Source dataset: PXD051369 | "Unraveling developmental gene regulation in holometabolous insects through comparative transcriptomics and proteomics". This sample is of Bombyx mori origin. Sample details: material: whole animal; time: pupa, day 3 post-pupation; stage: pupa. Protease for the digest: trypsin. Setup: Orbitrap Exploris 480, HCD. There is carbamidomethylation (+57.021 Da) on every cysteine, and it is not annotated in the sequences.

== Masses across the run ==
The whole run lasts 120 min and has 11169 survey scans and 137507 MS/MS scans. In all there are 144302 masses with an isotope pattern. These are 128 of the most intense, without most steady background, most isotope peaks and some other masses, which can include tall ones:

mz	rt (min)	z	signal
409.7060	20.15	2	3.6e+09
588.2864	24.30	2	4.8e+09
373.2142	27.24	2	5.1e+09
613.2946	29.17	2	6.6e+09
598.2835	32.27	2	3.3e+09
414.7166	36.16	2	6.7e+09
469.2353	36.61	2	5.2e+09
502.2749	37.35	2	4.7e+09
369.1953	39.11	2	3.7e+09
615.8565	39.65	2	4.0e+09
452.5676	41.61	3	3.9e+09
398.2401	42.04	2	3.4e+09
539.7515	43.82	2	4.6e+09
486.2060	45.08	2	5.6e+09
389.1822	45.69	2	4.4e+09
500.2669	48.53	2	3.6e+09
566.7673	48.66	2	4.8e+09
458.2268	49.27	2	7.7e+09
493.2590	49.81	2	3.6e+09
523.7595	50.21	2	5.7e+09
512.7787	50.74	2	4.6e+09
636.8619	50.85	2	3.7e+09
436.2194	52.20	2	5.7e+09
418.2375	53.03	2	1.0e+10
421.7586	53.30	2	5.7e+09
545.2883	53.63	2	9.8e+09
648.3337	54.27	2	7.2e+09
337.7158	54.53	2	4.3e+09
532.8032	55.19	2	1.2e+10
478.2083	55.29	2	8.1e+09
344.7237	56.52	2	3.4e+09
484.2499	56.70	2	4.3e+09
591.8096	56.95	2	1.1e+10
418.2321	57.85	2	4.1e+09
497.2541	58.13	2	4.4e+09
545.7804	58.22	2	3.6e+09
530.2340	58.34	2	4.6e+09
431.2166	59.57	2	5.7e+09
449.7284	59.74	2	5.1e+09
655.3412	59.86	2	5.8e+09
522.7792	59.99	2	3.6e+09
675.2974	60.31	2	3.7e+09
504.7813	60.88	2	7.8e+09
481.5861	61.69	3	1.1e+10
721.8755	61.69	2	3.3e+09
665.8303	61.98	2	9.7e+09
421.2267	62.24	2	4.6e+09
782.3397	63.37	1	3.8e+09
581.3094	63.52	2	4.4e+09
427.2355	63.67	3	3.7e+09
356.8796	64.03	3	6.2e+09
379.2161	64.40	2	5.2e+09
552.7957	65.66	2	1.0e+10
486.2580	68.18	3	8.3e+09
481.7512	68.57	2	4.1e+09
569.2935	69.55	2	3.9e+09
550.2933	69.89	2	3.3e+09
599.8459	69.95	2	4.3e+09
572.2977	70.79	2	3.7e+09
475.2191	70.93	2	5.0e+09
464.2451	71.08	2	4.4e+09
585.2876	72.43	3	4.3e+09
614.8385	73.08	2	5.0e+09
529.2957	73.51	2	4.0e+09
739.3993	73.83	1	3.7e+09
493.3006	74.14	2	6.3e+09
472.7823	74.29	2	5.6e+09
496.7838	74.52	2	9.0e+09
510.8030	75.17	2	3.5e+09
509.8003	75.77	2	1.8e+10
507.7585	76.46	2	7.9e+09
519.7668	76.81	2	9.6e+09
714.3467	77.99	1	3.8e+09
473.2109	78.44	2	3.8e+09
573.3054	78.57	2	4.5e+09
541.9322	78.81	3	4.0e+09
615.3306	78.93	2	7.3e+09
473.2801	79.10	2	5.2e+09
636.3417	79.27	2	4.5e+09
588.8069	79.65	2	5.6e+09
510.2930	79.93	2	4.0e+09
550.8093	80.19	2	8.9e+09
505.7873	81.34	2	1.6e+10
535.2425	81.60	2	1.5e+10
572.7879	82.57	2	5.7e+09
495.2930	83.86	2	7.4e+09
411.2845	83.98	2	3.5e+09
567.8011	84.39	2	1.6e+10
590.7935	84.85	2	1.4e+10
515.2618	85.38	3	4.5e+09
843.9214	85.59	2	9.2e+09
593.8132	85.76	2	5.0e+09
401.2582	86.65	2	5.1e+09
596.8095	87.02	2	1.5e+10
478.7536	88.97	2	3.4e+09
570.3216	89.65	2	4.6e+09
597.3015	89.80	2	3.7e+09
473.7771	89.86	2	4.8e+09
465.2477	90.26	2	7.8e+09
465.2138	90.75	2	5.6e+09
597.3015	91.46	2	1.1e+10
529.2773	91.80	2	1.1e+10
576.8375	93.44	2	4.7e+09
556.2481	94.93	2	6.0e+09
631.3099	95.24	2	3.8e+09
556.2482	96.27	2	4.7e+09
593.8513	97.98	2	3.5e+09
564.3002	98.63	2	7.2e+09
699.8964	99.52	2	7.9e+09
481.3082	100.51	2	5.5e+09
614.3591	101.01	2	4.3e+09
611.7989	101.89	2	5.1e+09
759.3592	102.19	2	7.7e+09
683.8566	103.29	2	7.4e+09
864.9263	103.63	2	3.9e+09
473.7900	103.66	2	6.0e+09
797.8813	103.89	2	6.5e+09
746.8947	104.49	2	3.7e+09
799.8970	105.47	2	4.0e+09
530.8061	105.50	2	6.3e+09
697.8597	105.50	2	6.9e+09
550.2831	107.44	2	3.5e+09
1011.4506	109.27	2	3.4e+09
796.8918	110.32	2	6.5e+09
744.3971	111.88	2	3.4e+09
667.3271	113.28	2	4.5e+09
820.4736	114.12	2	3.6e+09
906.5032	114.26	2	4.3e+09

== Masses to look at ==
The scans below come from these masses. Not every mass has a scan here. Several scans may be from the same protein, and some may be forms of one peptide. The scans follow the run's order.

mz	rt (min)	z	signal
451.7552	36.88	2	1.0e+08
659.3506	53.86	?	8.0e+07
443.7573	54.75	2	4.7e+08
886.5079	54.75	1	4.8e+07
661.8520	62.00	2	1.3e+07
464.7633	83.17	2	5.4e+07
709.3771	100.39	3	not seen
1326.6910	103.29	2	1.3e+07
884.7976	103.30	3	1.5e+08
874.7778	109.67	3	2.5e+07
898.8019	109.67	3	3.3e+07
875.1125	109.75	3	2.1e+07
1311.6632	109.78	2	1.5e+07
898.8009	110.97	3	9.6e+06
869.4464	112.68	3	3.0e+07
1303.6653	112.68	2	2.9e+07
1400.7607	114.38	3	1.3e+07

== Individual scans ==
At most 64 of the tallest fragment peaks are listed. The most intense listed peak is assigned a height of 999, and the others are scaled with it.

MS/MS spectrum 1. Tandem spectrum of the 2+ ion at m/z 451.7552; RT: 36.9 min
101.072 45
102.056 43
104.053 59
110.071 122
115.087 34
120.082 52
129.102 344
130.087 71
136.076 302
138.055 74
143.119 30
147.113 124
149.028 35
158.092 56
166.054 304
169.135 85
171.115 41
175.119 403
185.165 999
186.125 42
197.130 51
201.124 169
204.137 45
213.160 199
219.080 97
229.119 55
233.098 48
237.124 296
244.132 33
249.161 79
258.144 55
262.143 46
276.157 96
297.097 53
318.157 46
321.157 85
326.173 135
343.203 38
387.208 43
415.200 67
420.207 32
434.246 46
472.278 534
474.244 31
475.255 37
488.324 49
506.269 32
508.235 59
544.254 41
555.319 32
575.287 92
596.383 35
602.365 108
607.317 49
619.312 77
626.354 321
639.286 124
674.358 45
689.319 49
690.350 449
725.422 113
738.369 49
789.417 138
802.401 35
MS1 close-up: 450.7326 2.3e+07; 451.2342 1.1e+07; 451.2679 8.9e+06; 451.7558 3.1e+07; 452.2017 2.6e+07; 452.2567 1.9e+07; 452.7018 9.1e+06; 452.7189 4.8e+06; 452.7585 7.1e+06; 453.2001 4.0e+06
Ions assigned: y1 147.113; y2 276.157; y4 472.278; y5 619.312; y6 690.350; y7 789.417; b2 213.160; y1-H2O 129.102; y1-NH3 130.087; y2-H2O 258.144; y6-CH4SO 626.354; y7-CH4SO 725.422; a2 185.165; internal PVE 326.173; internal VAM(ox)P 415.200; imm(E) 102.056; imm(M) 104.053
Top candidate: LVAM(ox)PVEK
Probability: 0.99

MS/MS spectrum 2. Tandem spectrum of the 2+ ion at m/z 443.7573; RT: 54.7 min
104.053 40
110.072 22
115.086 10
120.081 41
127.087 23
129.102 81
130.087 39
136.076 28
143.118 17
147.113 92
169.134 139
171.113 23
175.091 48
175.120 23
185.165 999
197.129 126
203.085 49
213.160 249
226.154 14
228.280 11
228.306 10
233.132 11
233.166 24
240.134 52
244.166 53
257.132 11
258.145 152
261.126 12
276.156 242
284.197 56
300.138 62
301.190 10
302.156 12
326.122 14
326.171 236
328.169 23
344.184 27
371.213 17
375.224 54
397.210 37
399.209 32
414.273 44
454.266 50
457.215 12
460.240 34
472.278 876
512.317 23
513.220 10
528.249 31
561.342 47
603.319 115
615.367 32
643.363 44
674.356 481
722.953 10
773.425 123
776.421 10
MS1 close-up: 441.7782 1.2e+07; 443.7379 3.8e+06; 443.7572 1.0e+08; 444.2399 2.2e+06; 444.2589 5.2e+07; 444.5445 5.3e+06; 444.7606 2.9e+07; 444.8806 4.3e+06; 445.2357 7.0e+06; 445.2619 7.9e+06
Relative to scan 1, the neutral mass is about 16.00 Da lighter. The peaks in common include scan 1's b2, y1, y2 and y4. Shifted by that mass: that scan's y5 to 603.319, y6 to 674.356, y7 to 773.425.
Ions assigned: y1 147.113; y2 276.156; y3 375.224; y4 472.278; y5 603.319; y6 674.356; y7 773.425; b2 213.160; b3 284.197; y1-H2O 129.102; y1-NH3 130.087; y2-H2O 258.145; y4-H2O 454.266; a2 185.165; internal VA-CO 143.118; internal PV-CO 169.134; internal VA 171.113; internal AM-CO 175.091; internal PV 197.129; internal AM 203.085; internal AMP 300.138; internal VAM 302.156; internal PVE 326.171; internal MPV 328.169; internal VAMP 399.209; internal MPVE 457.215; imm(M) 104.053
Top candidate: LVAMPVEK
Probability: 0.99

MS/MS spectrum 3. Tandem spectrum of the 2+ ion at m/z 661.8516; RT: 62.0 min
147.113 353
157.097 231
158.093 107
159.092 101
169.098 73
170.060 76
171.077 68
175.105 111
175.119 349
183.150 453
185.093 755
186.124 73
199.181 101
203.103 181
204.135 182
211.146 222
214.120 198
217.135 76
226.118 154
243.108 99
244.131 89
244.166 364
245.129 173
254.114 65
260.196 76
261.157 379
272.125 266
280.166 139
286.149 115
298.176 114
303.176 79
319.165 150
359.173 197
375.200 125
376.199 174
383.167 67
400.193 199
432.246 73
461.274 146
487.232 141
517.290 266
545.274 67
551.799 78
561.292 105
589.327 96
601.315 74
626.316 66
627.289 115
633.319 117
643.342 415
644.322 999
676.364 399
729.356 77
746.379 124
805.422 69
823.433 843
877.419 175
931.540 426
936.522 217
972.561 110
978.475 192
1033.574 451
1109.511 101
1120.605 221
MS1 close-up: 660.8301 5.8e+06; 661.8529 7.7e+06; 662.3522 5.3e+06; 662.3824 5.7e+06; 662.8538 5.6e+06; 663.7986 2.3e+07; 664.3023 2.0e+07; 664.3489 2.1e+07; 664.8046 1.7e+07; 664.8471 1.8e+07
Ions assigned: y1 147.113; y2 261.157; y4 461.274; y5 589.327; y6 676.364; y7 823.433; y8 936.522; y9 1033.574; y9²⁺ 517.290; y10 1120.605; b2 203.103; y2-NH3 244.131; y7-H2O 805.422; y10-H2O²⁺ 551.799; b2-H2O 185.093; b3-H2O 272.125; internal SPI-H2O 280.166; internal SPI 298.176
Top candidate: TTSPIFSQSINK
Probability: 0.99

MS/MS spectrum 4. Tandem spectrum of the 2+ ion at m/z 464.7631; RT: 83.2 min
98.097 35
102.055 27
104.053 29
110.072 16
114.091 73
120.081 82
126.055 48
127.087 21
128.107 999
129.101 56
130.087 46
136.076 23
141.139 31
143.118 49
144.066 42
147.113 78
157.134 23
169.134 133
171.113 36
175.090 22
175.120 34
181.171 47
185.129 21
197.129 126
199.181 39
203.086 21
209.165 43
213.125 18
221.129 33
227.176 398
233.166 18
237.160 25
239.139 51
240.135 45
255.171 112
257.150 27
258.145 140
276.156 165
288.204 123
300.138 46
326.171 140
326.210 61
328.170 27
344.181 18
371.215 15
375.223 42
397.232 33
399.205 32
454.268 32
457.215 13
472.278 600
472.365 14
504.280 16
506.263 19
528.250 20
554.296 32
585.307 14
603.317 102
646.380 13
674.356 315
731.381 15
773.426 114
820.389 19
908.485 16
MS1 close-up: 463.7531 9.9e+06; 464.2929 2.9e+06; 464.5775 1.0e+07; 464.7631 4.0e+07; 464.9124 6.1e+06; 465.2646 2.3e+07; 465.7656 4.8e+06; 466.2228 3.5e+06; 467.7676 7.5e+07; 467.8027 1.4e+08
Against scan 2, this peptide measures about 42.01 Da heavier. The peaks in common include that scan's y1, y2, y3, y4, y5, y6 and y7. Shifted by that mass: that scan's b2 to 255.171, b3 to 326.210.
Ions assigned: y1 147.113; y2 276.156; y3 375.223; y4 472.278; y5 603.317; y6 674.356; y7 773.426; b2 255.171; b3 326.210; b5 554.296; y1-H2O 129.101; y1-NH3 130.087; y2-H2O 258.145; y4-H2O 454.268; y5-H2O 585.307; b2-H2O 237.160; a1 128.107; a2 227.176; internal VA-CO 143.118; internal PV-CO 169.134; internal VA 171.113; internal AM-CO 175.090; internal PV 197.129; internal AM 203.086; internal AMP 300.138; internal PVE 326.171; internal MPV 328.170; internal VAMP 399.205; internal MPVE 457.215; imm(E) 102.055; imm(M) 104.053
Top candidate: (ac)-LVAMPVEK
Probability: 0.90

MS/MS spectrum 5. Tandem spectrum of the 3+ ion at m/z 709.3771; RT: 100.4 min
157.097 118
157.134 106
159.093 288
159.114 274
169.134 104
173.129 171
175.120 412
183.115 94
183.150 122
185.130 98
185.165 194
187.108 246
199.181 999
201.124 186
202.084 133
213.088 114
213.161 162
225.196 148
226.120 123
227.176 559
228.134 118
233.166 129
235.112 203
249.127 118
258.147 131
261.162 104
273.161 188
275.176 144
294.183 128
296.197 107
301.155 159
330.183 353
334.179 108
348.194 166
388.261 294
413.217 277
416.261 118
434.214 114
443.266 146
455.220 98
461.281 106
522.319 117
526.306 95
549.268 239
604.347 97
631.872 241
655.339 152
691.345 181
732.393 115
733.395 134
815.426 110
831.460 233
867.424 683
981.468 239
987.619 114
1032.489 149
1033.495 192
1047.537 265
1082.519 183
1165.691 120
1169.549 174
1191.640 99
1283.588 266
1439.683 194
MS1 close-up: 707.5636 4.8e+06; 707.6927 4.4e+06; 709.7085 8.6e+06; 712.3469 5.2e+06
Ions assigned: y3 413.217; y4 526.306; y5 655.339; y7 867.424; y7²⁺ 434.214; y8 981.468; y9 1082.519; y10 1169.549; y11 1283.588; y13 1439.683; b2 227.176; b4 461.281; y2-H2O 258.147; b4-H2O 443.266; a2 199.181; internal LFS-H2O 330.183; internal LFS 348.194
Top candidate: ILFSILGVNSTNPDEIHEK
Probability: 0.50
Runners-up: LLFSILGVNSTNPDEIHEK - 0.50
I/L variants: identical fragment masses.

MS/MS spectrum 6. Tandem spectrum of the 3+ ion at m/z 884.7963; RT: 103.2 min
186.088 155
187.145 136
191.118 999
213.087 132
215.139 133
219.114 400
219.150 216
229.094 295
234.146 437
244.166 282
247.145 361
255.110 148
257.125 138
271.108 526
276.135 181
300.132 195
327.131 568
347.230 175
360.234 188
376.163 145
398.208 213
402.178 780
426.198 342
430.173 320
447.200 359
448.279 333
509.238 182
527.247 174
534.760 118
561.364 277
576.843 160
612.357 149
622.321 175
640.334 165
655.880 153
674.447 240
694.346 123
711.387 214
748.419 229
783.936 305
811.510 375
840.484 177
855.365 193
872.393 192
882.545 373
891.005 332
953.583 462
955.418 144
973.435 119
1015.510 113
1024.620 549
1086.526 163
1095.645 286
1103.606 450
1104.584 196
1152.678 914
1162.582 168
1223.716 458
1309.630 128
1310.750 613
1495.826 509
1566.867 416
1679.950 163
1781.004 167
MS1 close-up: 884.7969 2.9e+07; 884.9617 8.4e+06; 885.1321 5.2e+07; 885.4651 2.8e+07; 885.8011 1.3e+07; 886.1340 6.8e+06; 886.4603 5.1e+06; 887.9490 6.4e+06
Ions assigned: y2 234.146; y3 347.230; y4 448.279; y5 561.364; y6 674.447; y7 811.510; y8 882.545; y9 953.583; y10 1024.620; y12 1152.678; y12²⁺ 576.843; y13 1223.716; y13²⁺ 612.357; y14 1310.750; y14²⁺ 655.880; y16 1495.826; y16²⁺ 748.419; y17 1566.867; y17²⁺ 783.936; y18 1679.950; y18²⁺ 840.484; y19 1781.004; y19²⁺ 891.005; y23²⁺ 1103.606; b2 219.114; b3 276.135; b5 447.200; b9 872.393; b10 973.435; b11 1086.526; y15-NH3²⁺ 711.387; b5-NH3 430.173; b9-NH3 855.365; a2 191.118; internal GQ 186.088; internal TL-CO 187.145; internal PD 213.087; internal TL 215.139; internal GGN 229.094; internal AGQ 257.125; internal NPD 327.131; internal FGGN 376.163; internal PDNV 426.198; internal PDNVT 527.247; internal PDNVTL 640.334
Top candidate: AFGGNPDNVTLAGQSAGAAAAHLLTLSK
Probability: 0.99

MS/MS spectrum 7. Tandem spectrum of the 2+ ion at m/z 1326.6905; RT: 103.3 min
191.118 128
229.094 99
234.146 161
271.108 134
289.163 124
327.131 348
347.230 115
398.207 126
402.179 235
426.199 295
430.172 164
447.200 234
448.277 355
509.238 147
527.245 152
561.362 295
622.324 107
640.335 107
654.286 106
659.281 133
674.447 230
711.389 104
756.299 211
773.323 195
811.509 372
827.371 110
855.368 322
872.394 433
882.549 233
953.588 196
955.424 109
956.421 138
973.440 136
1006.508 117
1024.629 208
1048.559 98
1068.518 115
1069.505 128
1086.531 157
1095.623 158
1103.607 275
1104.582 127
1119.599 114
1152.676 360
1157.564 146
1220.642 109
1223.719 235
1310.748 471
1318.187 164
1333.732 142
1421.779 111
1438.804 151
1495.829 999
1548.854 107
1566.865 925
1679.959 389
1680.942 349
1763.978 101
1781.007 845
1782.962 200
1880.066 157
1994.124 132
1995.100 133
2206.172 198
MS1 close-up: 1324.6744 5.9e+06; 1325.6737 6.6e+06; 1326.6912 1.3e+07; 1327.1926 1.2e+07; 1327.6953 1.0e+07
Same neutral mass as scan 6, in a different charge state and at about the same time. Shared peaks include scan 6's y12, y13, y14, y16, y17, y18, y19 and y23²⁺.
Ions assigned: y2 234.146; y3 347.230; y4 448.277; y5 561.362; y6 674.447; y7 811.509; y8 882.549; y9 953.588; y10 1024.629; y12 1152.676; y13 1223.719; y14 1310.748; y15 1438.804; y16 1495.829; y17 1566.865; y18 1679.959; y19 1781.007; y20 1880.066; y21 1994.124; y23 2206.172; y23²⁺ 1103.607; b5 447.200; b7 659.281; b8 773.323; b9 872.394; b10 973.440; b11 1086.531; b12 1157.564; y15-NH3 1421.779; y15-NH3²⁺ 711.389; y17-H2O 1548.854; y19-NH3 1763.978; b5-NH3 430.172; b8-NH3 756.299; b9-NH3 855.368; b10-H2O 955.424; b10-NH3 956.421; b11-H2O 1068.518; b11-NH3 1069.505; a2 191.118; parent-NH3²⁺ 1318.187; internal GGN 229.094; internal NPD 327.131; internal PDNV 426.199; internal PDNVT 527.245; internal PDNVTL 640.335
Top candidate: AFGGNPDNVTLAGQSAGAAAAHLLTLSK
Probability: 0.99

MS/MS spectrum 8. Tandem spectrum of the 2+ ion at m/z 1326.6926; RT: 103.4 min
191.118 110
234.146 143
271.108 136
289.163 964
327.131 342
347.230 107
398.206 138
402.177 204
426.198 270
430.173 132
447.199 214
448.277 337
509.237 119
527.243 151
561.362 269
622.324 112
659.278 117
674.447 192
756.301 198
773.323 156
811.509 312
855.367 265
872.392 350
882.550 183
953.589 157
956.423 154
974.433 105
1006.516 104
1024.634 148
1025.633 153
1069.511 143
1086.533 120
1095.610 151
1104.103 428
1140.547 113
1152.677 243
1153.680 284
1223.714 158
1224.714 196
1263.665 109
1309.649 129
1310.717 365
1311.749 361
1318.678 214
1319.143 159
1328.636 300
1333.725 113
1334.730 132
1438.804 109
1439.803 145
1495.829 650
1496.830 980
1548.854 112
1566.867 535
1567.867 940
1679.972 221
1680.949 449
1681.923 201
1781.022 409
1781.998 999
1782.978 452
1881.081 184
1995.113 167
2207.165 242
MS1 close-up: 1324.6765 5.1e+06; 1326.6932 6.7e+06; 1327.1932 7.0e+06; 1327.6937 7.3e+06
The same neutral mass as scan 6, at another charge and at about the same time. The peaks in common include scan 6's y6, y7, y8, y9, y12, y13, y16 and y17.
Ions assigned: y2 234.146; y3 347.230; y4 448.277; y5 561.362; y6 674.447; y7 811.509; y8 882.550; y9 953.589; y12 1152.677; y13 1223.714; y15 1438.804; y16 1495.829; y17 1566.867; b5 447.199; b7 659.278; b8 773.323; b9 872.392; b11 1086.533; y17-H2O 1548.854; b5-NH3 430.173; b8-NH3 756.301; b9-NH3 855.367; b10-NH3 956.423; b12-NH3 1140.547; a2 191.118; internal NPD 327.131; internal PDNV 426.198; y12 isotope 1153.680; y13 isotope 1224.714; y15 isotope 1439.803; y16 isotope 1496.830; y17 isotope 1567.867
Top candidate: AFGGNPDNVTLAGQSAGAAAAHLLTLSK
Probability: 0.99

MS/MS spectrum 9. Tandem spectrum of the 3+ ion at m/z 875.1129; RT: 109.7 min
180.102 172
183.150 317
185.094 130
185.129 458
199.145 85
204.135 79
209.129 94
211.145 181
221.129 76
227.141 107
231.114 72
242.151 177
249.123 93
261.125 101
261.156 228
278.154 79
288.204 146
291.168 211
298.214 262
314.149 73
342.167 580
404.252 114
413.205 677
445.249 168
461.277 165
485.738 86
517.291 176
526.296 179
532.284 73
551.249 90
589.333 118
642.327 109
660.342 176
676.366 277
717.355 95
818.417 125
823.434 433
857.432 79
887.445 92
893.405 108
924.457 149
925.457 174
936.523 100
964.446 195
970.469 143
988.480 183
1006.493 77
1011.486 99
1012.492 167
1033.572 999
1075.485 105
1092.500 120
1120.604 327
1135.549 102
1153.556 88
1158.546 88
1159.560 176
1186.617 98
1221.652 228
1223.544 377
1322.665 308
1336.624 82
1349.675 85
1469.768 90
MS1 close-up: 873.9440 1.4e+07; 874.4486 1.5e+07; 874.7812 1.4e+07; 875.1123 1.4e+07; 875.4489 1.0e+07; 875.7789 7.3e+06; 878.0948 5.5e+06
Ions assigned: y2 261.156; y4 461.277; y5 589.333; y6 676.366; y7 823.434; y8 936.523; y9 1033.572; y9²⁺ 517.291; y10 1120.604; y11 1221.652; y13 1469.768; b2 185.129; b3 298.214; b4 445.249; b5 532.284; b7 660.342; b9 818.417; b11 1006.493; b12 1153.556; b7-H2O 642.327; b11-H2O 988.480; b12-H2O 1135.549; internal PI-CO 183.150; internal SP 185.094; internal PI 211.145; internal TF-CO 221.129; internal TF-H2O 231.114; internal TF 249.123
Top candidate: AILM(ox)SGAGTSTFFTTSPIFSQSINK via the M+1 peak
Probability: 0.99

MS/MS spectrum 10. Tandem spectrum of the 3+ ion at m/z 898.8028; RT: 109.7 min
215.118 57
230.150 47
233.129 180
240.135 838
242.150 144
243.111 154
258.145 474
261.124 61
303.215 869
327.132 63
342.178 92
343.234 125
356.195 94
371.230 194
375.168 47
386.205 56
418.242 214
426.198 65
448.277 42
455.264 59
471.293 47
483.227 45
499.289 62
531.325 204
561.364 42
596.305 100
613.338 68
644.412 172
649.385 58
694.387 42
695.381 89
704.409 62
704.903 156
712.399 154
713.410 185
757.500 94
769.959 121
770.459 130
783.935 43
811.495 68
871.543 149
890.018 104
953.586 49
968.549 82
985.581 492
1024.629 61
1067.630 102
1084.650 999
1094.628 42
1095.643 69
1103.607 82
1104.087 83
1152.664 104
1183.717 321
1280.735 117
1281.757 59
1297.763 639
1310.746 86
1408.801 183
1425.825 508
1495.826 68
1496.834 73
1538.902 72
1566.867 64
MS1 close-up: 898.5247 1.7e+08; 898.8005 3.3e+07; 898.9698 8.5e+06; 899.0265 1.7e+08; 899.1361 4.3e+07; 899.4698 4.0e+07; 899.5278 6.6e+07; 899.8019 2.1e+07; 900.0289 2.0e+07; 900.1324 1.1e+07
Ions assigned: y4 448.277; y5 561.364; y7 811.495; y9 953.586; y10 1024.629; y11 1095.643; y12 1152.664; y14 1310.746; y16 1495.826; y17 1566.867; y17²⁺ 783.935; y23²⁺ 1103.607; b2 261.124; b4 375.168; b2-H2O 243.111; a2 233.129; y16 isotope 1496.834
Top candidate: (ac)-AFGGNPDNVTLAGQSAGAAAAHLLTLSK
Probability: 0.35

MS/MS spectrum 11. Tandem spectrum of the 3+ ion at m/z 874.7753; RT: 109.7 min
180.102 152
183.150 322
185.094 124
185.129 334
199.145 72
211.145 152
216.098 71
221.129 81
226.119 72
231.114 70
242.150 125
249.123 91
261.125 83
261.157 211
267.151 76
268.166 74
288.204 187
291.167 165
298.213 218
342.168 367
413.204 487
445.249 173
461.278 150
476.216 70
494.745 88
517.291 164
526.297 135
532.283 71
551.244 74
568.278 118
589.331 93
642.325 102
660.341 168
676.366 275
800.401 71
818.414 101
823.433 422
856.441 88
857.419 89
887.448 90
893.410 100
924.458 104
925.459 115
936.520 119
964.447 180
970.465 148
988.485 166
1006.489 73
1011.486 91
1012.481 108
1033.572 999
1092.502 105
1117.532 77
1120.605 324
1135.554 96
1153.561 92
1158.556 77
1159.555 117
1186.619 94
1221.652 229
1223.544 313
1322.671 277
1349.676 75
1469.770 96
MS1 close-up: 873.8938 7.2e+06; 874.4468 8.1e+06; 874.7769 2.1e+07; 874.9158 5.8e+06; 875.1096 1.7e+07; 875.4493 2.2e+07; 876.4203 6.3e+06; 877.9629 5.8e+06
Compared with scan 3, the neutral mass is about 1299.62 Da heavier. The peaks in common include that scan's y4, y5, y6, y7, y8, y9, y9²⁺ and y10.
Ions assigned: y2 261.157; y4 461.278; y5 589.331; y6 676.366; y7 823.433; y8 936.520; y9 1033.572; y9²⁺ 517.291; y10 1120.605; y11 1221.652; y13 1469.770; b2 185.129; b3 298.213; b4 445.249; b5 532.283; b7 660.341; b9 818.414; b11 1006.489; b12 1153.561; b7-H2O 642.325; b9-H2O 800.401; b11-H2O 988.485; b12-H2O 1135.554; internal PI-CO 183.150; internal SP 185.094; internal PI 211.145; internal SQ 216.098; internal TF-CO 221.129; internal TF-H2O 231.114; internal TF 249.123; internal LM(ox) 261.125
Top candidate: AILM(ox)SGAGTSTFFTTSPIFSQSINK
Probability: 0.99

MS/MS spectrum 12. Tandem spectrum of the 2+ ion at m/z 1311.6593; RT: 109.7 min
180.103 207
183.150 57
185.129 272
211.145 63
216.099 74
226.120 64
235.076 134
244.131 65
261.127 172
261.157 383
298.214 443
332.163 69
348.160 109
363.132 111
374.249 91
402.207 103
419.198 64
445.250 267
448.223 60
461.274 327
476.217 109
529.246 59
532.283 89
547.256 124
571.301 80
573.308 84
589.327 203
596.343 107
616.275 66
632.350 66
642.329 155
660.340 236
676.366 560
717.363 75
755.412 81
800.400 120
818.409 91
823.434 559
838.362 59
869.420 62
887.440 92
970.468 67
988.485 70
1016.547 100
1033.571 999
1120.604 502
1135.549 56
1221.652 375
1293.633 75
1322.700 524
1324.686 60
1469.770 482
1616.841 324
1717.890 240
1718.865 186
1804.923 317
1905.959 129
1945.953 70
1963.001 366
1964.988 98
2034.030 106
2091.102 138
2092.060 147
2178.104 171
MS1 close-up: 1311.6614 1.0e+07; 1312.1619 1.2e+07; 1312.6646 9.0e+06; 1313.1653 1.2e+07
Same neutral mass as scan 11, in a different charge state and at about the same time. Recurring here: scan 11's y4, y5, y6, y7, y9, y10, y11 and y13.
Ions assigned: y2 261.157; y4 461.274; y5 589.327; y6 676.366; y7 823.434; y9 1033.571; y10 1120.604; y11 1221.652; y12 1322.700; y13 1469.770; y14 1616.841; y15 1717.890; y16 1804.923; y17 1905.959; y18 1963.001; y19 2034.030; b2 185.129; b3 298.214; b4 445.250; b5 532.283; b7 660.340; b8 717.363; b9 818.409; y2-NH3 244.131; y9-NH3 1016.547; y18-NH3 1945.953; b7-CH4SO 596.343; b7-H2O 642.329; b9-H2O 800.400; b10-H2O 887.440; b11-H2O 988.485; b12-H2O 1135.549; a7 632.350; internal PI-CO 183.150; internal PI 211.145; internal SQ 216.099; internal M(ox)S 235.076; internal LM(ox) 261.127; internal LM(ox)S 348.160; internal M(ox)SGA 363.132; internal PIFSQ 573.308
Top candidate: AILM(ox)SGAGTSTFFTTSPIFSQSINK
Probability: 0.99

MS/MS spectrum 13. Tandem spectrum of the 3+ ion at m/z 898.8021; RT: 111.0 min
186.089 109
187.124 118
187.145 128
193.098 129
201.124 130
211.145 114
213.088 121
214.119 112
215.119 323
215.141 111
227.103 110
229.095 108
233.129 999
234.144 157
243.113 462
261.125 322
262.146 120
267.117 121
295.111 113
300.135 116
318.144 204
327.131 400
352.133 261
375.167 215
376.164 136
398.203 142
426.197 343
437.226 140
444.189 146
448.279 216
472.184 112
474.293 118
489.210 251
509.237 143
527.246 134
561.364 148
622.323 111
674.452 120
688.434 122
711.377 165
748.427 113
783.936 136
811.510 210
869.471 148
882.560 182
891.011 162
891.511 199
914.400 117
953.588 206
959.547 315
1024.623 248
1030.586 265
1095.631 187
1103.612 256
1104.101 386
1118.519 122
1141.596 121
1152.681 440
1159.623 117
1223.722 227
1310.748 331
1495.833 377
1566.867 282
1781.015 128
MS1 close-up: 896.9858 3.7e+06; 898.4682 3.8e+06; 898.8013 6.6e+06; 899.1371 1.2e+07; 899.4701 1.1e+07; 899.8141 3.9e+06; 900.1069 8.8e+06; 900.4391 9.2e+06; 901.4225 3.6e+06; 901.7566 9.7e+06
Relative to scan 8, the neutral mass is about 42.01 Da heavier. Recurring here: that scan's y6, y7, y8, y9, y12, y13, y16 and y17. Shifted by that mass: that scan's b5 to 489.210, b9 to 914.400.
Ions assigned: y2 234.144; y4 448.279; y5 561.364; y6 674.452; y7 811.510; y8 882.560; y9 953.588; y10 1024.623; y12 1152.681; y13 1223.722; y14 1310.748; y16 1495.833; y16²⁺ 748.427; y17 1566.867; y17²⁺ 783.936; y19 1781.015; y19²⁺ 891.011; y23²⁺ 1103.612; b2 261.125; b3 318.144; b4 375.167; b5 489.210; b9 914.400; b2-H2O 243.113; b3-H2O 300.135; b5-NH3 472.184; a2 233.129; internal GQ 186.089; internal TL-CO 187.145; internal VT 201.124; internal PD 213.088; internal NV 214.119; internal TL 215.141; internal GGN 229.095; internal NPD 327.131; internal FGGN 376.164; internal PDNVT 527.246; y19²⁺ isotope 891.511
Top candidate: (ac)-AFGGNPDNVTLAGQSAGAAAAHLLTLSK
Probability: 0.80

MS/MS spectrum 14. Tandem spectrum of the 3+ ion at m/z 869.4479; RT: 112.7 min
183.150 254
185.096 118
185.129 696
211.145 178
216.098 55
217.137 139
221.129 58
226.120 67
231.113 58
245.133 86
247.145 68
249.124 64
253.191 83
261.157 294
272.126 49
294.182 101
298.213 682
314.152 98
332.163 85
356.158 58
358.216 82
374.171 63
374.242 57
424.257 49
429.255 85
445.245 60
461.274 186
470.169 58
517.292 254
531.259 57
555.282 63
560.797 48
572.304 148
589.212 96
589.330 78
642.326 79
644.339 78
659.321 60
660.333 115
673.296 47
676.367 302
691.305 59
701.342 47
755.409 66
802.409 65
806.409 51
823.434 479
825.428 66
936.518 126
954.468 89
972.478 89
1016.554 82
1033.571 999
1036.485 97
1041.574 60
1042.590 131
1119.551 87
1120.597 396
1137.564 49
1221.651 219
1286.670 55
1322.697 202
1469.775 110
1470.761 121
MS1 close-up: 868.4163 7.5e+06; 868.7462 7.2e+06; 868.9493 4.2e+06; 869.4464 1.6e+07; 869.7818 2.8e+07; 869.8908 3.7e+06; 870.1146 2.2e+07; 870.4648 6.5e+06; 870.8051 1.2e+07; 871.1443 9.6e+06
Relative to scan 12, this peptide measures about 15.98 Da lighter. Shared peaks include scan 12's y5, y6, y7, y9, y10, y11, y12 and y13. Moved by the same mass: scan 12's b9 to 802.409.
Ions assigned: y2 261.157; y3 374.242; y4 461.274; y5 589.330; y6 676.367; y7 823.434; y8 936.518; y9 1033.571; y9²⁺ 517.292; y10 1120.597; y10²⁺ 560.797; y11 1221.651; y12 1322.697; y13 1469.775; b2 185.129; b3 298.213; b4 429.255; b7 644.339; b9 802.409; b12 1137.564; y5-NH3 572.304; y7-NH3 806.409; y9-NH3 1016.554; b11-H2O 972.478; b12-H2O 1119.551; internal PI-CO 183.150; internal PI 211.145; internal SQ 216.098; internal LM-CO 217.137; internal TF-CO 221.129; internal TF-H2O 231.113; internal LM 245.133; internal TF 249.124; internal LMS-H2O 314.152; internal LMS 332.163; internal ILM 358.216; internal SPIF 445.245; internal PIFSQS 660.333
Top candidate: AILMSGAGTSTFFTTSPIFSQSINK
Probability: 0.99

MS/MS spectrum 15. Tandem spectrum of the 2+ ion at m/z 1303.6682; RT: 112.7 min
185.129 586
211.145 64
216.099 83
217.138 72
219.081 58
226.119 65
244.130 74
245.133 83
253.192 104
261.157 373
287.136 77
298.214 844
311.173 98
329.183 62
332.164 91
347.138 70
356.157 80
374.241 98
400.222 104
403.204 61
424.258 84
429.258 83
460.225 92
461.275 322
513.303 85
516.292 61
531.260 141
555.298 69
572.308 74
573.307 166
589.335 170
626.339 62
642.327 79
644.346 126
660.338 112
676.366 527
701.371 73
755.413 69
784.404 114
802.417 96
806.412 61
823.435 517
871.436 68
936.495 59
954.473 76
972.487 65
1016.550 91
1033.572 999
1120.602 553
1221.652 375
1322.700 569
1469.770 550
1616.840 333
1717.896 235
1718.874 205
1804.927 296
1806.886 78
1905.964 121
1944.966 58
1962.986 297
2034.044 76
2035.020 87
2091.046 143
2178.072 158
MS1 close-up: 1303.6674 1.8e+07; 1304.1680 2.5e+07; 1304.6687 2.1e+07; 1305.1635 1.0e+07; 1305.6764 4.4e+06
Same neutral mass as scan 14, at another charge and at about the same time. The peaks in common include scan 14's y5, y6, y7, y9, y10, y11, y12 and y13.
Ions assigned: y2 261.157; y3 374.241; y4 461.275; y5 589.335; y6 676.366; y7 823.435; y9 1033.572; y10 1120.602; y11 1221.652; y12 1322.700; y13 1469.770; y14 1616.840; y15 1717.896; y16 1804.927; y17 1905.964; y18 1962.986; y20 2091.046; y21 2178.072; b2 185.129; b3 298.214; b4 429.258; b5 516.292; b6 573.307; b7 644.346; b8 701.371; b9 802.417; y2-NH3 244.130; y5-NH3 572.308; y7-NH3 806.412; y9-NH3 1016.550; y18-H2O 1944.966; b6-H2O 555.298; b7-H2O 626.339; b9-H2O 784.404; b10-H2O 871.436; b11-H2O 972.487; internal PI 211.145; internal SQ 216.099; internal LM-CO 217.138; internal MS 219.081; internal LM 245.133; internal GAGT 287.136; internal QSI-H2O 311.173; internal QSI 329.183; internal LMS 332.164; internal MSGA 347.138; internal PIFSQS 660.338
Top candidate: AILMSGAGTSTFFTTSPIFSQSINK
Probability: 0.99

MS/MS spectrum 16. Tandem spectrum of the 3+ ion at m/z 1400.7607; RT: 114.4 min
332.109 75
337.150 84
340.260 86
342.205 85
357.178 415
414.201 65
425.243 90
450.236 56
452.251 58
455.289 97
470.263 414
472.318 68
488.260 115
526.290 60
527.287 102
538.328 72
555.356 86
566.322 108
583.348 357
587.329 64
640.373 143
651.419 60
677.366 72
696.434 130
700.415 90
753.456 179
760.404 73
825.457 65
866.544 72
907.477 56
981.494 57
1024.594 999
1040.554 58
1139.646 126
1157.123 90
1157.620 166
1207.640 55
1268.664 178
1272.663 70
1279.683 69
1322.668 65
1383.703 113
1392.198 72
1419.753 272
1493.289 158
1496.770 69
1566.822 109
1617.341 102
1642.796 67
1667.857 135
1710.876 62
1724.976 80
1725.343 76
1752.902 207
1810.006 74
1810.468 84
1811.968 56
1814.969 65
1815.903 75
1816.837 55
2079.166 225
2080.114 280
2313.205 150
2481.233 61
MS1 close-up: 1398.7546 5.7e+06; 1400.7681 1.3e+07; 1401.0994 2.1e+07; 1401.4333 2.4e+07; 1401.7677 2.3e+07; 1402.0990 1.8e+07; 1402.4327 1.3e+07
Ions assigned: y4 488.260; y5 587.329; y6 700.415; y9 1024.594; y11 1268.664; y12 1383.703; y13 1496.770; y15 1710.876; y16 1811.968; y21 2313.205; y21²⁺ 1157.123; y22²⁺ 1207.640; y26²⁺ 1419.753; y27²⁺ 1493.289; y28²⁺ 1566.822; y29²⁺ 1617.341; y30²⁺ 1667.857; y32²⁺ 1752.902; b3 340.260; b4 455.289; b5 583.348; b6 696.434; b7 753.456; b8 866.544; b5-NH3 566.322; a5 555.356; internal LID 342.205; internal IDQ 357.178; internal DQIG 414.201; internal PVVE 425.243; internal LIDQ 470.263; internal PVVET 526.290; y21²⁺ isotope 1157.620
Top candidate: ILIDQIGLTTFFPVVETPHPGITTILDEDPNILVQQGR
Probability: 0.99

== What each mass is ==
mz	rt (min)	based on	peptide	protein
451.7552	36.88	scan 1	LVAM(ox)PVEK	JHE
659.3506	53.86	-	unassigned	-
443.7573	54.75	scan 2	LVAMPVEK	JHE
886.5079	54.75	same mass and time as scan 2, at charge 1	LVAMPVEK	JHE
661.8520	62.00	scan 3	TTSPIFSQSINK	JHE
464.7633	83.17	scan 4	(ac)-LVAMPVEK	JHE
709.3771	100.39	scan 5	ILFSILGVNSTNPDEIHEK (I or L uncertain)	JHE
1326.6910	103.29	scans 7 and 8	AFGGNPDNVTLAGQSAGAAAAHLLTLSK	JHE
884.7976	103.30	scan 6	AFGGNPDNVTLAGQSAGAAAAHLLTLSK	JHE
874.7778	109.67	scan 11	AILM(ox)SGAGTSTFFTTSPIFSQSINK	JHE
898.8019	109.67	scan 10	(ac)-AFGGNPDNVTLAGQSAGAAAAHLLTLSK (only a guess)	JHE, if the peptide is right
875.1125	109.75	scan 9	AILM(ox)SGAGTSTFFTTSPIFSQSINK via the M+1 peak	JHE
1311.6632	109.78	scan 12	AILM(ox)SGAGTSTFFTTSPIFSQSINK	JHE
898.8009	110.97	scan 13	(ac)-AFGGNPDNVTLAGQSAGAAAAHLLTLSK (uncertain)	JHE, if the peptide is right
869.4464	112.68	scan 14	AILMSGAGTSTFFTTSPIFSQSINK	JHE
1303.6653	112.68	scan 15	AILMSGAGTSTFFTTSPIFSQSINK	JHE
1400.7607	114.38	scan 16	ILIDQIGLTTFFPVVETPHPGITTILDEDPNILVQQGR	JHE

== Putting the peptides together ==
- Scans 1, 2, 3, 4, 5, 6, 7, 8, 9, 11, 12, 14, 15 and 16: 6 peptides of Carboxylic ester hydrolase (JHE, Q8WSJ5). These scans cover residues 214-241, 250-301 and 308-345 of its 570 residues. Scans 10 and 13 may belong here too.